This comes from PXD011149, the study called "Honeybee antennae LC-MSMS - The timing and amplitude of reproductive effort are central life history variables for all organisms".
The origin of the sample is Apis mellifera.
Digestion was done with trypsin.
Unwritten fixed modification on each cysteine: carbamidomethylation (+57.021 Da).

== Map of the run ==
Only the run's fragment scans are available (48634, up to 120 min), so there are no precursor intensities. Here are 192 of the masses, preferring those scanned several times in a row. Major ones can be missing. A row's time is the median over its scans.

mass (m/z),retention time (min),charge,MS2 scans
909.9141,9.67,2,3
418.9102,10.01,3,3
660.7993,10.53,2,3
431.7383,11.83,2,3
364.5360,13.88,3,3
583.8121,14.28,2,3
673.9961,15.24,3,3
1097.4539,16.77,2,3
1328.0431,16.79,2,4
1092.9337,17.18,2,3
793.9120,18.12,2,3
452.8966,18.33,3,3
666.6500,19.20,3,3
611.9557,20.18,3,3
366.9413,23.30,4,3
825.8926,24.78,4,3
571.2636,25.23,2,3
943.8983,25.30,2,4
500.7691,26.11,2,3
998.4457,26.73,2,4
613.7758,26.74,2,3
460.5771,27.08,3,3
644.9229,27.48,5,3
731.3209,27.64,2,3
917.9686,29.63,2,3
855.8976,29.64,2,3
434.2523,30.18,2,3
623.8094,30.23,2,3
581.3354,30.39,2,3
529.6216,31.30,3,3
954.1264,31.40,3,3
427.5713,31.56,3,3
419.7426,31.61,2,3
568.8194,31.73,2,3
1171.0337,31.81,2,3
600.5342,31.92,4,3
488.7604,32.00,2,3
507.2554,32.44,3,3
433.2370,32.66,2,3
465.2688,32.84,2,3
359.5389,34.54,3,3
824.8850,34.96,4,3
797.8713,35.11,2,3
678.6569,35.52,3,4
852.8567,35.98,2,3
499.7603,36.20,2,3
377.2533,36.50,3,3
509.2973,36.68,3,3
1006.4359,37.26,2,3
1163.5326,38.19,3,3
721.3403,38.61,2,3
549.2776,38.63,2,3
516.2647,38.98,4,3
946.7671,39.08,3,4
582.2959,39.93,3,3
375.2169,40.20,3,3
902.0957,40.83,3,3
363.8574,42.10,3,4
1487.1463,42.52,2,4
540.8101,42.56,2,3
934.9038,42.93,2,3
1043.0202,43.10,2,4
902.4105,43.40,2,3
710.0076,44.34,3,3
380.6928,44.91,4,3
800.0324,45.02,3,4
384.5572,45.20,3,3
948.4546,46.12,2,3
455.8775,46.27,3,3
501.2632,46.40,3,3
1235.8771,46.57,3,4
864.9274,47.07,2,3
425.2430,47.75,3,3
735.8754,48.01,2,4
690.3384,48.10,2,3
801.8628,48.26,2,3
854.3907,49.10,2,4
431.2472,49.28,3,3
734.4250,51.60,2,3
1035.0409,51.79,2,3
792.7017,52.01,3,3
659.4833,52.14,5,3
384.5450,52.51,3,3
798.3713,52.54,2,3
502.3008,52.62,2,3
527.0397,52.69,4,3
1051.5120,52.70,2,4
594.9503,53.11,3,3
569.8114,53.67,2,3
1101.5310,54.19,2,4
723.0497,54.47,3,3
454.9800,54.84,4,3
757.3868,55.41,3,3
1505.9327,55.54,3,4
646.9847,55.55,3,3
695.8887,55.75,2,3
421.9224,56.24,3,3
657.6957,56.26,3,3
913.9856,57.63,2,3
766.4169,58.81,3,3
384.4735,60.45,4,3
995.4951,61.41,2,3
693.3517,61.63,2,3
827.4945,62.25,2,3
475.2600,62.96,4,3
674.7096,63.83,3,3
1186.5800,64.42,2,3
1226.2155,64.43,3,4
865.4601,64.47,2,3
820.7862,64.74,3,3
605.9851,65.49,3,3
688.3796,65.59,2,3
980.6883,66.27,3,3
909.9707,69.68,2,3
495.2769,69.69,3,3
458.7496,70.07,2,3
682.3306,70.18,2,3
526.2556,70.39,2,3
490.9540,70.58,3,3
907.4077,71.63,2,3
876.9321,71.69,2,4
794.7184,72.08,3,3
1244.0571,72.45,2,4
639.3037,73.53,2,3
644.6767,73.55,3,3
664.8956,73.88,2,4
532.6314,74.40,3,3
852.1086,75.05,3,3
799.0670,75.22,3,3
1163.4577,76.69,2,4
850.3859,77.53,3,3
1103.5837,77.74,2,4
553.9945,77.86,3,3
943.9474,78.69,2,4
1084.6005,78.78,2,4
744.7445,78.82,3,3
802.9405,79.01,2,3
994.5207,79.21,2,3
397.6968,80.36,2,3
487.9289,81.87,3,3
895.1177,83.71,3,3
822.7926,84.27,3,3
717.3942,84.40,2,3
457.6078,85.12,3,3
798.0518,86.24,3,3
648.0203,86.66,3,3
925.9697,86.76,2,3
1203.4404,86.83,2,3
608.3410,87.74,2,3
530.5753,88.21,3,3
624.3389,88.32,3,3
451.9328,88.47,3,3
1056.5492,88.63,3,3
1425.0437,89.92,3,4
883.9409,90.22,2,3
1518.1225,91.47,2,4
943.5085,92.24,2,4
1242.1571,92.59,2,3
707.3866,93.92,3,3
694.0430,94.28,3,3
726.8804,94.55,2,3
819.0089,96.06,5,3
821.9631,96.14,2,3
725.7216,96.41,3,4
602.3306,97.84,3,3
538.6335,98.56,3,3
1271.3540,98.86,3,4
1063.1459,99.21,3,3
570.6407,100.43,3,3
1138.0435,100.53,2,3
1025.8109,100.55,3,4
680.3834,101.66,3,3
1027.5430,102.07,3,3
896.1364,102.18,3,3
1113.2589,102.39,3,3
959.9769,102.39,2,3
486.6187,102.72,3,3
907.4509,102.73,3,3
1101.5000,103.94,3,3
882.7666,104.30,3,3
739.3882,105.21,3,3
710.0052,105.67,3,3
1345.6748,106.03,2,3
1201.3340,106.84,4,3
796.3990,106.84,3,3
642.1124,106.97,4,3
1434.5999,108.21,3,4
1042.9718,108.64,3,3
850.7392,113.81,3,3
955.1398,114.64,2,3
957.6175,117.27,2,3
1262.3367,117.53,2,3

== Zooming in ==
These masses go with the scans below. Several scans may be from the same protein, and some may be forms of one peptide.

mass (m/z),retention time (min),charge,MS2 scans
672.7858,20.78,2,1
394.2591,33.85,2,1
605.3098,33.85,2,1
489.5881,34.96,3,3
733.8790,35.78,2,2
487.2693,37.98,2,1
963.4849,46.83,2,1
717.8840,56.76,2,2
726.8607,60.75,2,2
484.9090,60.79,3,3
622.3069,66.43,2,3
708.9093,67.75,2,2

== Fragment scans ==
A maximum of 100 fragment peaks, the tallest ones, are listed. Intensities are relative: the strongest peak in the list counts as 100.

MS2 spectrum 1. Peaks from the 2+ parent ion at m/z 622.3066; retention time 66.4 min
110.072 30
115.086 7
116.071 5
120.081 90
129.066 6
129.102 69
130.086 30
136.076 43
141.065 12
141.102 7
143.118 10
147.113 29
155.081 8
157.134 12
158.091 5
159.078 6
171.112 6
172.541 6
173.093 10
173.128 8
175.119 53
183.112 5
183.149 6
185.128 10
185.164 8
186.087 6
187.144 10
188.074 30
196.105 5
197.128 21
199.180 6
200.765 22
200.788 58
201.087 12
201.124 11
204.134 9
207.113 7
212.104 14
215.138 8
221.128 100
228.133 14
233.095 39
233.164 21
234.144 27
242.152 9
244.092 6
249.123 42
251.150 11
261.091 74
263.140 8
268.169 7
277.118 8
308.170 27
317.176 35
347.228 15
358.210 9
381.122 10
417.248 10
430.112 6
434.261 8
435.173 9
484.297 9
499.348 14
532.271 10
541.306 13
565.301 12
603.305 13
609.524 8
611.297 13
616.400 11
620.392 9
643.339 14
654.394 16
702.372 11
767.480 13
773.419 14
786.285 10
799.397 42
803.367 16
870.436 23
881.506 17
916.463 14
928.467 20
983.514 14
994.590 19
Peak labels: immonium F (120.081); b2 (261.091); y1-H2O (129.102); y7 (799.397); a2 (233.095); y1-NH3 (130.086); y1 (147.113); y2 (234.144); y8 (870.436); y3 (347.228); y9 (983.514); y5 (565.301); y4 (434.261)
Candidate peptides:
1. MELASFMSISK 99%
Looks chimeric with: LTQEAVADLER/2 at m/z 622.83, with y1 (175.119); b2 (215.138); y3 (417.248); y4 (532.271); y5 (603.305); y6 (702.372); y7 (773.419)

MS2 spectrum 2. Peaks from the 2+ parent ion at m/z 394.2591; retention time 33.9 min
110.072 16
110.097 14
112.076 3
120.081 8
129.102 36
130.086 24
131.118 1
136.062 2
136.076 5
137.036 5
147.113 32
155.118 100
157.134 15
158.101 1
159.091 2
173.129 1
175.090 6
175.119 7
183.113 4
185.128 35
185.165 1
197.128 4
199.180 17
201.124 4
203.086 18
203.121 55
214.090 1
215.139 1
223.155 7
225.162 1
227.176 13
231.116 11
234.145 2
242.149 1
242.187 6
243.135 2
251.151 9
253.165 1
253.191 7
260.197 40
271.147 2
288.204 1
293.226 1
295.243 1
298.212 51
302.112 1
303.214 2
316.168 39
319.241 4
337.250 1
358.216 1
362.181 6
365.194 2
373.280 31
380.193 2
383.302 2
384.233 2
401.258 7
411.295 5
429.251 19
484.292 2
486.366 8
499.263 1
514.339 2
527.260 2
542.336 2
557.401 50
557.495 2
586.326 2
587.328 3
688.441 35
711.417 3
Peak labels: a2 (203.121); int(AIL) (298.212); y5 (557.401); y2 (260.197); int(MAI) (316.168); y1-H2O (129.102); y6 (688.441); y1 (147.113); y3 (373.280); y1-NH3 (130.086); int(MAIL) (429.251); b2 (231.116); y4 (486.366); y2-H2O (242.187); int(AILL) (411.295)
Candidate peptides:
1. VMAILLK 99%

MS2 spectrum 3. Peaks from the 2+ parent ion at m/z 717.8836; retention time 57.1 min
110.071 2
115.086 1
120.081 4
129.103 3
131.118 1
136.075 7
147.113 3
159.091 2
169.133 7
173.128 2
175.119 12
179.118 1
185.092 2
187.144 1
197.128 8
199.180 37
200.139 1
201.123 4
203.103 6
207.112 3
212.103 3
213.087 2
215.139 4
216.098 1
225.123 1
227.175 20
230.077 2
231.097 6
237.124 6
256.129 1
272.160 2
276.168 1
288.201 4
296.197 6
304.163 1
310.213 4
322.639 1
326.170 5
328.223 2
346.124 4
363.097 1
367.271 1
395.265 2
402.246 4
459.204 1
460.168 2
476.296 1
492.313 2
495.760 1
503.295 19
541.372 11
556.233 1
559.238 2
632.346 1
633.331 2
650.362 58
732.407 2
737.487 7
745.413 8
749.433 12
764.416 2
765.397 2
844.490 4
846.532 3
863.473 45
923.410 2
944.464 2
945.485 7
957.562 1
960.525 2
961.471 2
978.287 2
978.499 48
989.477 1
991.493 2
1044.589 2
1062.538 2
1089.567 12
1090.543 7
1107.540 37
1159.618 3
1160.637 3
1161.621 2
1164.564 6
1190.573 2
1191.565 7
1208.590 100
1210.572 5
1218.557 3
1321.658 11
Peak labels: y10 (1208.590); y5 (650.362); y8 (978.499); y7 (863.473); a2 (199.180); y9 (1107.540); b2 (227.175); y4 (503.295); y6 (749.433); y1 (175.119); int(LT-H2O) (197.128); y10-NH3 (1191.565); int(TE-CO) (203.103); int(TE) (231.097); y3 (402.246); y2 (288.201); int(LT) (215.139); immonium F (120.081); int(TED) (346.124); b3-H2O (310.213); y8-NH3 (961.471); b3 (328.223); y6-NH3 (732.407); int(TEDN) (460.168); int(DN) (230.077); y5-NH3 (633.331); y10-H2O (1190.573); int(TE-H2O) (213.087); int(LT-CO) (187.144); y5-H2O (632.346); int(TN) (216.098)
Candidate peptides:
1. ILTEDNVFTNLR 99%

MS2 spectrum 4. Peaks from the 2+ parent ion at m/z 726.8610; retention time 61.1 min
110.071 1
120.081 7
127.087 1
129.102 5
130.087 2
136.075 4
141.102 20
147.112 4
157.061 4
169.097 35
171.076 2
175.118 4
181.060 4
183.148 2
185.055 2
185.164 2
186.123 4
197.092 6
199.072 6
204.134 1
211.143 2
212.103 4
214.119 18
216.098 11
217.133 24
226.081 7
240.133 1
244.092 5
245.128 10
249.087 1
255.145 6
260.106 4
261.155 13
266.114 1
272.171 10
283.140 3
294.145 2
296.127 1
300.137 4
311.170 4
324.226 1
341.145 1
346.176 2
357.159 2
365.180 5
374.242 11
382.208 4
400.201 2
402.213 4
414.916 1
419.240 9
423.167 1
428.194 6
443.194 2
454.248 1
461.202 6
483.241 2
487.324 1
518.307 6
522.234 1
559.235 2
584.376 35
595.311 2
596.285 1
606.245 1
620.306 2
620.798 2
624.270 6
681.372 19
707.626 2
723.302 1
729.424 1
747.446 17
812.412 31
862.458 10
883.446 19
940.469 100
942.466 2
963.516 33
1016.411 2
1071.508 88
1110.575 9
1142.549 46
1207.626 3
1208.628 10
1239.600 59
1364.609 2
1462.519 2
Peak labels: y8 (940.469); y9 (1071.508); y11 (1239.600); y10 (1142.549); int(PA) (169.097); y6 (812.412); int(FP-CO) (217.133); int(PA-CO) (141.102); y5 (681.372); y7 (883.446); b2 (214.119); int(FP) (245.128); y2 (272.171); y3 (419.240); immonium F (120.081); y2-NH3 (255.145); int(PAMGA) (428.194); y4 (518.307); b2-NH3 (197.092); b4-NH3 (365.180); a2 (186.123); int(AMG) (260.106); b4 (382.208); y3-NH3 (402.213); int(NP) (212.103); y1 (175.118); int(PAM) (300.137); b3 (311.170); immonium Y (136.075); int(NPA) (283.140); int(PAMG) (357.159); y11++ (620.306); b3-NH3 (294.145); int(PAMGAM) (559.235); int(GAMY) (423.167)
Candidate peptides:
1. VNPAMGAMYVFPR 99%

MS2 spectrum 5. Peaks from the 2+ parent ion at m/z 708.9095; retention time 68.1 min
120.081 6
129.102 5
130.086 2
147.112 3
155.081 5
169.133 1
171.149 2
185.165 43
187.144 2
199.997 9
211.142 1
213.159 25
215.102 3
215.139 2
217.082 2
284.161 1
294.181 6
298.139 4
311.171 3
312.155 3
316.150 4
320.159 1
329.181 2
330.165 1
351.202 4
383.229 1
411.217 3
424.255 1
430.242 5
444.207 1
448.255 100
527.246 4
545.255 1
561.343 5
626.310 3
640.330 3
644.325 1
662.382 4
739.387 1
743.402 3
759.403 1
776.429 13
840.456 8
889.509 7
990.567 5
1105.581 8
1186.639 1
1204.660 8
Peak labels: y4 (448.255); a2 (185.165); b2 (213.159); y7 (776.429); y10 (1105.581); y11 (1204.660); y8 (889.509); y2 (294.181); immonium F (120.081); y5 (561.343); int(PG) (155.081); y9 (990.567); y4-H2O (430.242); y1-H2O (129.102); int(VDT-H2O) (298.139); y3 (351.202); y6 (662.382); int(VDT) (316.150); int(TLN-H2O) (311.171); y1 (147.112); int(DTL-H2O) (312.155); int(VD) (215.102); int(TLN) (329.181); int(DT) (217.082); int(TL-CO) (187.144); int(TL) (215.139); y1-NH3 (130.086); y7-NH3 (759.403); y11-H2O (1186.639); int(DTL) (330.165); int(IP) (211.142); int(DTLN) (444.207)
Candidate peptides:
1. LVVDTLNTIPGFK 99%

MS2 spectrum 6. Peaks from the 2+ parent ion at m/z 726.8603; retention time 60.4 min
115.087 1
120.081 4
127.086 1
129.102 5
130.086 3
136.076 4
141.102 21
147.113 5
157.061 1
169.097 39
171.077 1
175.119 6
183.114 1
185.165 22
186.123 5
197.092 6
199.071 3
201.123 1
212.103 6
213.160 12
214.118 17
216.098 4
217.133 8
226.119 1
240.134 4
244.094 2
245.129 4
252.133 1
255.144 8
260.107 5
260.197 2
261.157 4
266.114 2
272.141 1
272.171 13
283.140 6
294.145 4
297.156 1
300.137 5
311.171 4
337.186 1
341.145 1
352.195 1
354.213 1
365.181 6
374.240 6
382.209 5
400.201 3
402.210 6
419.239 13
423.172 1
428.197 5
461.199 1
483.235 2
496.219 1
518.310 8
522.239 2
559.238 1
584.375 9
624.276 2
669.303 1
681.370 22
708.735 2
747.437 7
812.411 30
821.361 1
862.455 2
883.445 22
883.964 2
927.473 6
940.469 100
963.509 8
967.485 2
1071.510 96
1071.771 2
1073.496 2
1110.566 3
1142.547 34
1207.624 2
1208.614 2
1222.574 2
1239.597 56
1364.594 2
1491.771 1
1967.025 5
Same precursor as scan 4. Recurring here: that scan's y4, y5, y6, y7, y8, y9, y10 and y11.
Peak labels: y8 (940.469); y9 (1071.510); y11 (1239.597); int(PA) (169.097); y10 (1142.547); y6 (812.411); y7 (883.445); y5 (681.370); int(PA-CO) (141.102); b2 (214.118); y3 (419.239); y2 (272.171); y2-NH3 (255.144); int(FP-CO) (217.133); y4 (518.310); y1 (175.119); b4-NH3 (365.181); b2-NH3 (197.092); int(NP) (212.103); y3-NH3 (402.210); int(NPA) (283.140); a2 (186.123); int(PAMGA) (428.197); b4 (382.209); int(PAM) (300.137); int(AMG) (260.107); b3-NH3 (294.145); int(FP) (245.129); immonium F (120.081); immonium Y (136.076); b3 (311.171); b7-NH3 (624.276); y11-NH3 (1222.574); int(PAMGAM) (559.238); a4 (354.213); b5-NH3 (496.219); int(GAMY) (423.172)
Candidate peptides:
1. VNPAMGAMYVFPR 99%

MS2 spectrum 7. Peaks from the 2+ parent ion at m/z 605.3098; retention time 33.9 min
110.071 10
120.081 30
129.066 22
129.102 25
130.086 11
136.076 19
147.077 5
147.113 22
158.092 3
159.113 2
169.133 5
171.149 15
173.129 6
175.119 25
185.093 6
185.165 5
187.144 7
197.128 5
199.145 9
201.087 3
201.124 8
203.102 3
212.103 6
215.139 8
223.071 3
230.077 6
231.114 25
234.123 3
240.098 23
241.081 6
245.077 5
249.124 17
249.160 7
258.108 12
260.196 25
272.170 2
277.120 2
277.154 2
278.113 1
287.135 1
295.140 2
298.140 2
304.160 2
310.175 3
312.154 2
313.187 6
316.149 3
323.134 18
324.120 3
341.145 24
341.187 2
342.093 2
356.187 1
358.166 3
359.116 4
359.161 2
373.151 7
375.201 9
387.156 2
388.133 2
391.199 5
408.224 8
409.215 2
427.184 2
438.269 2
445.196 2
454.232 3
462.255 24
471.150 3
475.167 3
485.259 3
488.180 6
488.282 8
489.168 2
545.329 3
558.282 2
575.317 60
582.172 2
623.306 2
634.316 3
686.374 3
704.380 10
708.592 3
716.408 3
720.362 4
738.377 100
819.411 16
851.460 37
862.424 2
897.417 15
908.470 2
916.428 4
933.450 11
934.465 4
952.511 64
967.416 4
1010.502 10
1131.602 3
Peak labels: y6 (738.377); y8 (952.511); y5 (575.317); y7 (851.460); y1 (175.119); b3-H2O (341.145); b2-H2O (240.098); immonium Y (136.076); b2 (258.108); y3 (375.201); y4 (488.282); int(SL) (201.124); int(TL) (215.139); int(LY-CO) (249.160); int(TL-CO) (187.144); b2-NH3 (241.081); int(SL-CO) (173.129); int(TL-H2O) (197.128); y6-H2O (720.362); y3-NH3 (358.166); int(AE) (201.087); y1-NH3 (158.092); b4-H2O (454.232); y2 (304.160); y5-NH3 (558.282); int(LY) (277.154); b3 (359.161); y2-NH3 (287.135)
Candidate peptides:
1. EQTLYSLAER 99%

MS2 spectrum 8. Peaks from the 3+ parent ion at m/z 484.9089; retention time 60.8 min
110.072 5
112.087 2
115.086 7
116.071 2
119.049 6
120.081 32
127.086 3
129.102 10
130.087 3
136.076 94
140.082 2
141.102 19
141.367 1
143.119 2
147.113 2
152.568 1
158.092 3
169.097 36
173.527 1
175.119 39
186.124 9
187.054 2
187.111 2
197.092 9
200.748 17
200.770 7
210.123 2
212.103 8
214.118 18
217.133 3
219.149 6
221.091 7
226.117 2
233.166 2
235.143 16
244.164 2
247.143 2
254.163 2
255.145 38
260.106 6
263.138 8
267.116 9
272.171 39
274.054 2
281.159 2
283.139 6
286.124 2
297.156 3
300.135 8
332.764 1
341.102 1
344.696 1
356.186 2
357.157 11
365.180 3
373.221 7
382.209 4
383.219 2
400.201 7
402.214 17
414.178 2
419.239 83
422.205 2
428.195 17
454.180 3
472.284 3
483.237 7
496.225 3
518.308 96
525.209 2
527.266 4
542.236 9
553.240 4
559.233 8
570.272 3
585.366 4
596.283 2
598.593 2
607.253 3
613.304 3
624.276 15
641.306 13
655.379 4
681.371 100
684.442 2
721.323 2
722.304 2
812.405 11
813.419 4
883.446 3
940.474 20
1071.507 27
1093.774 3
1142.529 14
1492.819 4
The same neutral mass as scan 6, at another charge and at about the same time. Recurring here: that scan's y2, y3, y4, y5, y6, y7, y8 and y9.
Peak labels: y5 (681.371); y4 (518.308); immonium Y (136.076); y3 (419.239); y1 (175.119); y2 (272.171); y2-NH3 (255.145); int(PA) (169.097); immonium F (120.081); y9 (1071.507); y8 (940.474); int(PA-CO) (141.102); b2 (214.118); y3-NH3 (402.214); int(PAMGA) (428.195); int(YV-CO) (235.143); b7-NH3 (624.276); b7 (641.306); y6 (812.405); int(PAMG) (357.157); b2-NH3 (197.092); a2 (186.124); int(YV) (263.138); int(PAMGAM) (559.233); int(NP) (212.103); int(PAM) (300.135); int(VF-CO) (219.149); int(AMG) (260.106); int(NPA) (283.139); b4 (382.209); b6-NH3 (553.240); b4-NH3 (365.180); b6 (570.272); y7 (883.446); y1-NH3 (158.092); b5-NH3 (496.225); y3++ (210.123); int(VF) (247.143); int(NPAM) (414.178); immonium R-NH3 (112.087)
Candidate peptides:
1. VNPAMGAMYVFPR 99%

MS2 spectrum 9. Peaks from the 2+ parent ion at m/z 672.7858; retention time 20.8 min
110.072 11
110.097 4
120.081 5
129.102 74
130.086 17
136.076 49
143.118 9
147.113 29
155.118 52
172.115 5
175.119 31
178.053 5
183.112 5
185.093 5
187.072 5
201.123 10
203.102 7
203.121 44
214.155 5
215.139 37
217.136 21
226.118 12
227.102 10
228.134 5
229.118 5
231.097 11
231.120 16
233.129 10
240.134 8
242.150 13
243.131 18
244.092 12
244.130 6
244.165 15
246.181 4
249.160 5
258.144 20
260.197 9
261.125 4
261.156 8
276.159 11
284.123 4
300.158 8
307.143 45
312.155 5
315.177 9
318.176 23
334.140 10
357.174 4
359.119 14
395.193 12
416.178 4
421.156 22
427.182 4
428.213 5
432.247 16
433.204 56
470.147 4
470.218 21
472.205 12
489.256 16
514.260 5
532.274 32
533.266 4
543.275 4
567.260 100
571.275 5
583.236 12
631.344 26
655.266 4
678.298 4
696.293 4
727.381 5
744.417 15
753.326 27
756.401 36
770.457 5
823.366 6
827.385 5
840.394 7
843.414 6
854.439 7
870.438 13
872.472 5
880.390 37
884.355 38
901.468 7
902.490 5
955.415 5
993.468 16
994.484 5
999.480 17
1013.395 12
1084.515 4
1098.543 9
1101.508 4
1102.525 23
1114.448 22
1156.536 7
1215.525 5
Peak labels: y4 (567.260); y1-H2O (129.102); immonium Y (136.076); y2 (307.143); a2 (203.121); y7 (884.355); y1 (147.113); y6 (753.326); int(PYC) (421.156); y9 (1114.448); y1-NH3 (130.086); b2 (231.120); y8 (1013.395); y5 (696.293); y5-H2O (678.298); int(GEP) (284.123)
Candidate peptides:
1. VMTEMGEPYCK 99%

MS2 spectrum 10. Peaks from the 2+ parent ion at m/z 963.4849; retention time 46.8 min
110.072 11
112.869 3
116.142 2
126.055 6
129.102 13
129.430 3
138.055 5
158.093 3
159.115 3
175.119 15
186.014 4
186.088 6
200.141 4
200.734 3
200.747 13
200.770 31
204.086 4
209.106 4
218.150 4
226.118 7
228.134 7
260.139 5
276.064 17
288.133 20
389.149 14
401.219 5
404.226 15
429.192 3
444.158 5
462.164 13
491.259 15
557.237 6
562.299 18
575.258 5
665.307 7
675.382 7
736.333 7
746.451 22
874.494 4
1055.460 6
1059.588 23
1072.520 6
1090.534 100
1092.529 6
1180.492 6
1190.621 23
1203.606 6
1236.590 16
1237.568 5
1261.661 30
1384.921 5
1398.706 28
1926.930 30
Peak labels: y11 (1261.661); y12 (1398.706); y9 (1059.588); y10 (1190.621); y6 (746.451); y1 (175.119); immonium H (110.072); b8 (736.333); b7 (665.307); b2 (186.088); b12 (1180.492); y7 (874.494); a2 (158.093)
Candidate peptides:
1. ANVGDAHAMGQQPITFLR 90%

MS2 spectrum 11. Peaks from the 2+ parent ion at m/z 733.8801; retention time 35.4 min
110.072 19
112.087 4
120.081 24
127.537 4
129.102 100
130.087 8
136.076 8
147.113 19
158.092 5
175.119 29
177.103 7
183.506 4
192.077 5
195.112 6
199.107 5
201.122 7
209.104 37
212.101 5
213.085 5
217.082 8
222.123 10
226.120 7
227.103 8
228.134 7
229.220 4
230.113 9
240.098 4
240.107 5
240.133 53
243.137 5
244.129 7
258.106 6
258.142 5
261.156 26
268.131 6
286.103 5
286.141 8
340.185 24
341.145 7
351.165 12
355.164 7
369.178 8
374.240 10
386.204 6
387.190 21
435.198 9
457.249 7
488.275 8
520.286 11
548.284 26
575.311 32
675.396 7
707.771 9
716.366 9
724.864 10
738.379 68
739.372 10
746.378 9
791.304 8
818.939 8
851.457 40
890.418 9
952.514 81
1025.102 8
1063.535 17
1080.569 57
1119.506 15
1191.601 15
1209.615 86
Relative to scan 7, the neutral mass is about 257.14 Da heavier. Recurring here: that scan's y1, y4, y5, y6, y7 and y8.
Peak labels: y10 (1209.615); y8 (952.514); y6 (738.379); y9 (1080.569); b2-H2O (240.133); y7 (851.457); y5 (575.311); y1 (175.119); b3 (387.190); y9-NH3 (1063.535); y10-H2O (1191.601); p-H2O++ (724.864); int(QT) (230.113); y4 (488.275); b3-H2O (369.178); immonium Y (136.076); int(SL) (201.122); int(EQ) (258.106); int(KEQ) (386.204); y1-NH3 (158.092); int(QT-H2O) (212.101); b2 (258.142); int(EQ-H2O) (240.098); immonium R-NH3 (112.087)
Candidate peptides:
1. EKEQTLYSLAER 99%

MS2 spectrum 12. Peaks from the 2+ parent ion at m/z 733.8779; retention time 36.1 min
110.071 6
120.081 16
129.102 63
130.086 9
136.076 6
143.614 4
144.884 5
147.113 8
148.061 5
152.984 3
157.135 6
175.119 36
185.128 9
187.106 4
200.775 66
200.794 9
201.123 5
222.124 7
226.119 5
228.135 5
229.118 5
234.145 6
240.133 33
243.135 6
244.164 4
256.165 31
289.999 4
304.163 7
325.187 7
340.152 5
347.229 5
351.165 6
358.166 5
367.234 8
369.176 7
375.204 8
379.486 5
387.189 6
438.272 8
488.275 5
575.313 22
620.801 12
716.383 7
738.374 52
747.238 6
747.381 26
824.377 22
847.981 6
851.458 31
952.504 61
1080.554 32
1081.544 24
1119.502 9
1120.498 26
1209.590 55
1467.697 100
The same precursor as scan 11. The peaks in common include scan 11's y1, y4, y5, y6, y7, y8, y9 and y10.
Peak labels: y8 (952.504); y10 (1209.590); y6 (738.374); y1 (175.119); b2-H2O (240.133); y9 (1080.554); y7 (851.458); y5 (575.313); y3 (375.204); b3-H2O (369.176); y2 (304.163); immonium Y (136.076); b3 (387.189); y4 (488.275); y3-NH3 (358.166)
Candidate peptides:
1. EKEQTLYSLAER 99%

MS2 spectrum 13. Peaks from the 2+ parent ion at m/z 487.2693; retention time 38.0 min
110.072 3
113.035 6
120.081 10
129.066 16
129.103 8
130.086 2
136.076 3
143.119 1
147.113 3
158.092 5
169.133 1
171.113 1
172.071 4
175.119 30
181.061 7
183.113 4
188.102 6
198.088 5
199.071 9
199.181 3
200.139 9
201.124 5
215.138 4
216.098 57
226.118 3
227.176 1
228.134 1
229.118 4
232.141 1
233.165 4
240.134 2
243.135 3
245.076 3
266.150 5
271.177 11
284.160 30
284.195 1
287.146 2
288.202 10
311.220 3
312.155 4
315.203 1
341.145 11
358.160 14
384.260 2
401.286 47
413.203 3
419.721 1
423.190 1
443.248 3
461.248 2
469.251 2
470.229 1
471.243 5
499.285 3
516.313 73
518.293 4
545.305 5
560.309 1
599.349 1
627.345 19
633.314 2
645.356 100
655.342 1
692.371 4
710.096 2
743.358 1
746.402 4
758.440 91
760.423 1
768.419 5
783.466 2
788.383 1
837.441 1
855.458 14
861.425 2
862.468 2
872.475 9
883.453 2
Peak labels: y5 (645.356); y6 (758.440); y4 (516.313); b2 (216.098); y3 (401.286); y1 (175.119); y5-H2O (627.345); int(IED) (358.160); y7-NH3 (855.458); y2-NH3 (271.177); y2 (288.202); b2-NH3 (199.071); y7 (872.475); int(NI-CO) (200.139); a2 (188.102); int(DI-CO) (201.124); b2-H2O (198.088); y1-NH3 (158.092); int(IEDI) (471.243); int(DI) (229.118); b3-NH3 (312.155); int(IE-CO) (215.138); int(II-CO) (199.181); int(IE) (243.135); y4-NH3 (499.285); int(ED) (245.076); y3-NH3 (384.260); int(II) (227.176); int(NI) (228.134)
Candidate peptides:
1. TNIEDIIR 99%

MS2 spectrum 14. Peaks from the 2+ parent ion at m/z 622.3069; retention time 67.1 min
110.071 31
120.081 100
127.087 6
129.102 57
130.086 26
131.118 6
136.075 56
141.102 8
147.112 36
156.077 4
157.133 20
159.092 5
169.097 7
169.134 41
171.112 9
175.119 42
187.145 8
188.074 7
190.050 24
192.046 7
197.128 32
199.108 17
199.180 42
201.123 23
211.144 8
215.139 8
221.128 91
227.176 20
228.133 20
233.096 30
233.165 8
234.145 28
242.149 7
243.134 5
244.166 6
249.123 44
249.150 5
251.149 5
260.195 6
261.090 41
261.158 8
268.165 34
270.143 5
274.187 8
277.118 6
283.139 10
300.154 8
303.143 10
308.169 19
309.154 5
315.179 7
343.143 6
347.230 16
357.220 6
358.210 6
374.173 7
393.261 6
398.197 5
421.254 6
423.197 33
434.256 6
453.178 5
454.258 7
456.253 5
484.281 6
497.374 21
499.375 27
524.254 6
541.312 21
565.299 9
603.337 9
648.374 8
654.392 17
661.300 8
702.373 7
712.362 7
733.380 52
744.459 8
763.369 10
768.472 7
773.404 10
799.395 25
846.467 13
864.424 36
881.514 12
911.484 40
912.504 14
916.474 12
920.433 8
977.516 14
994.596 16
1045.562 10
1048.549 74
Same precursor as scan 1. Recurring here: that scan's b2, y1, y2, y3, y4, y5 and y7.
Peak labels: immonium F (120.081); y1-H2O (129.102); b2 (261.090); y1 (147.112); a2 (233.096); y2 (234.145); y1-NH3 (130.086); y7 (799.395); y3 (347.230); y5 (565.299); b6-H2O (661.300); b3 (374.173); y6 (712.362); y4 (434.256); int(SFMS) (453.178)
Candidate peptides:
1. MELASFMSISK 99%

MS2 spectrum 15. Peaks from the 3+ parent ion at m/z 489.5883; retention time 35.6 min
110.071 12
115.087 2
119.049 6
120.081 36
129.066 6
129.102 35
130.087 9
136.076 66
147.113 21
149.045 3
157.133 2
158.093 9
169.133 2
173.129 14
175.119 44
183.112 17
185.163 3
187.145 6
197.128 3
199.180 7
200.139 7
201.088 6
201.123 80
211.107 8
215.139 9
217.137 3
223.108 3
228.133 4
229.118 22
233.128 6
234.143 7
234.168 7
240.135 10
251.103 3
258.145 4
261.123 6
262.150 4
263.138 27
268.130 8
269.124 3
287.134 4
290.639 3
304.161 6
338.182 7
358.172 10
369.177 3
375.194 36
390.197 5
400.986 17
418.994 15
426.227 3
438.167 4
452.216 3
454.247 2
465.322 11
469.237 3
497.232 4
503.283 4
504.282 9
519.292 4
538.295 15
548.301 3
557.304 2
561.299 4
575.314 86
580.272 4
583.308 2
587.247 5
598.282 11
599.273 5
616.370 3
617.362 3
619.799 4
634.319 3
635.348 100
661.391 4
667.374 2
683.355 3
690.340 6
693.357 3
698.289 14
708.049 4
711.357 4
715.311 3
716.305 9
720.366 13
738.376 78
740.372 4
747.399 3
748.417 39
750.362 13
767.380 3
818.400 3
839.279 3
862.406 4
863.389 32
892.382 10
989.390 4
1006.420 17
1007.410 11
The same neutral mass as scan 12, in a different charge state. Recurring here: scan 12's y1, y2, y3, y5 and y6.
Peak labels: y5 (575.314); y6 (738.376); immonium Y (136.076); y1 (175.119); y3 (375.194); y6-H2O (720.366); b5-H2O (598.282); b2-H2O (240.135); y3-NH3 (358.172); y1-NH3 (158.093); y2 (304.161); b4-H2O (497.232); b2 (258.145); y2-NH3 (287.134); b3-H2O (369.177); y5-H2O (557.304)
Candidate peptides:
1. EKEQTLYSLAER 99%

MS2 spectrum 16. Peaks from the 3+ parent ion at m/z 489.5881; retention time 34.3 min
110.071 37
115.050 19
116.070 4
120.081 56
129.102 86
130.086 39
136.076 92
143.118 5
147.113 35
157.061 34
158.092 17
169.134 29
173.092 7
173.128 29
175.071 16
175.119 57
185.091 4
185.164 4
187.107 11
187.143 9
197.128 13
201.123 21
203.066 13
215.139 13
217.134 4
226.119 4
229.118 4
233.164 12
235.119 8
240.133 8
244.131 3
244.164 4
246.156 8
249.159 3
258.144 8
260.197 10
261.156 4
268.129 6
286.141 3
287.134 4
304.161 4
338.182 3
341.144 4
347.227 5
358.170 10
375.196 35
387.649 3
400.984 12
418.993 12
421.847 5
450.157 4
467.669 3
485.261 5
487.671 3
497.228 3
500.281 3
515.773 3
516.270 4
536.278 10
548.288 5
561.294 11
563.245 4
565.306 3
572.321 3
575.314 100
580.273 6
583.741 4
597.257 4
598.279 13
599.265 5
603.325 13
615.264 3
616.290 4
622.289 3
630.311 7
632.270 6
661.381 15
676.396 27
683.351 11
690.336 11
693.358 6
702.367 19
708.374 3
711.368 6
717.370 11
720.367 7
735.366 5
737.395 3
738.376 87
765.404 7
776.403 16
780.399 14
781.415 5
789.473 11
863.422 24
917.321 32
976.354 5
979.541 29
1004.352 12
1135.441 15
Same precursor as scan 15. Shared peaks include that scan's b2, y1, y2, y3, y5 and y6.
Peak labels: y5 (575.314); immonium Y (136.076); y6 (738.376); y1 (175.119); y3 (375.196); y1-NH3 (158.092); b5-H2O (598.279); y3-NH3 (358.170); b2-H2O (240.133); b2 (258.144); y6-H2O (720.367); b6-H2O (711.368); b5-NH3 (599.265); y2-NH3 (287.134); b3-H2O++ (185.091); y2 (304.161); b5 (616.290); b4-H2O (497.228)
Candidate peptides:
1. EKEQTLYSLAER 99%

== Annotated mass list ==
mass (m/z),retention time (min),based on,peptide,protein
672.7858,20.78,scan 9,VMTEMGEPYCK,alanine transaminase (A0A7M7GL01)
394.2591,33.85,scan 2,VMAILLK,alanine transaminase (A0A7M7GL01)
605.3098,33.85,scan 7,EQTLYSLAER,alanine transaminase (A0A7M7GL01)
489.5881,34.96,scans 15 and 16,EKEQTLYSLAER,alanine transaminase (A0A7M7GL01)
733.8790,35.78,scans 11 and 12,EKEQTLYSLAER,alanine transaminase (A0A7M7GL01)
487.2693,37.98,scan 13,TNIEDIIR,alanine transaminase (A0A7M7GL01)
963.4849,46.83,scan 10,ANVGDAHAMGQQPITFLR,alanine transaminase (A0A7M7GL01)
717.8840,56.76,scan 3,ILTEDNVFTNLR,alanine transaminase (A0A7M7GL01)
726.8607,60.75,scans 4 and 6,VNPAMGAMYVFPR,alanine transaminase (A0A7M7GL01)
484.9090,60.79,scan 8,VNPAMGAMYVFPR,alanine transaminase (A0A7M7GL01)
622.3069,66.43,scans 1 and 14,MELASFMSISK,alanine transaminase (A0A7M7GL01)
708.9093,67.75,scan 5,LVVDTLNTIPGFK,alanine transaminase (A0A7M7GL01)

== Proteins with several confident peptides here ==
- Scans 1, 2, 3, 4, 5, 6, 7, 8, 9, 10, 11, 12, 13, 14, 15 and 16: 10 peptides of alanine transaminase (409196, A0A7M7GL01). These scans cover residues 69-80, 115-132, 301-308, 340-361, 383-389, 425-436 and 439-464 of its 543 residues.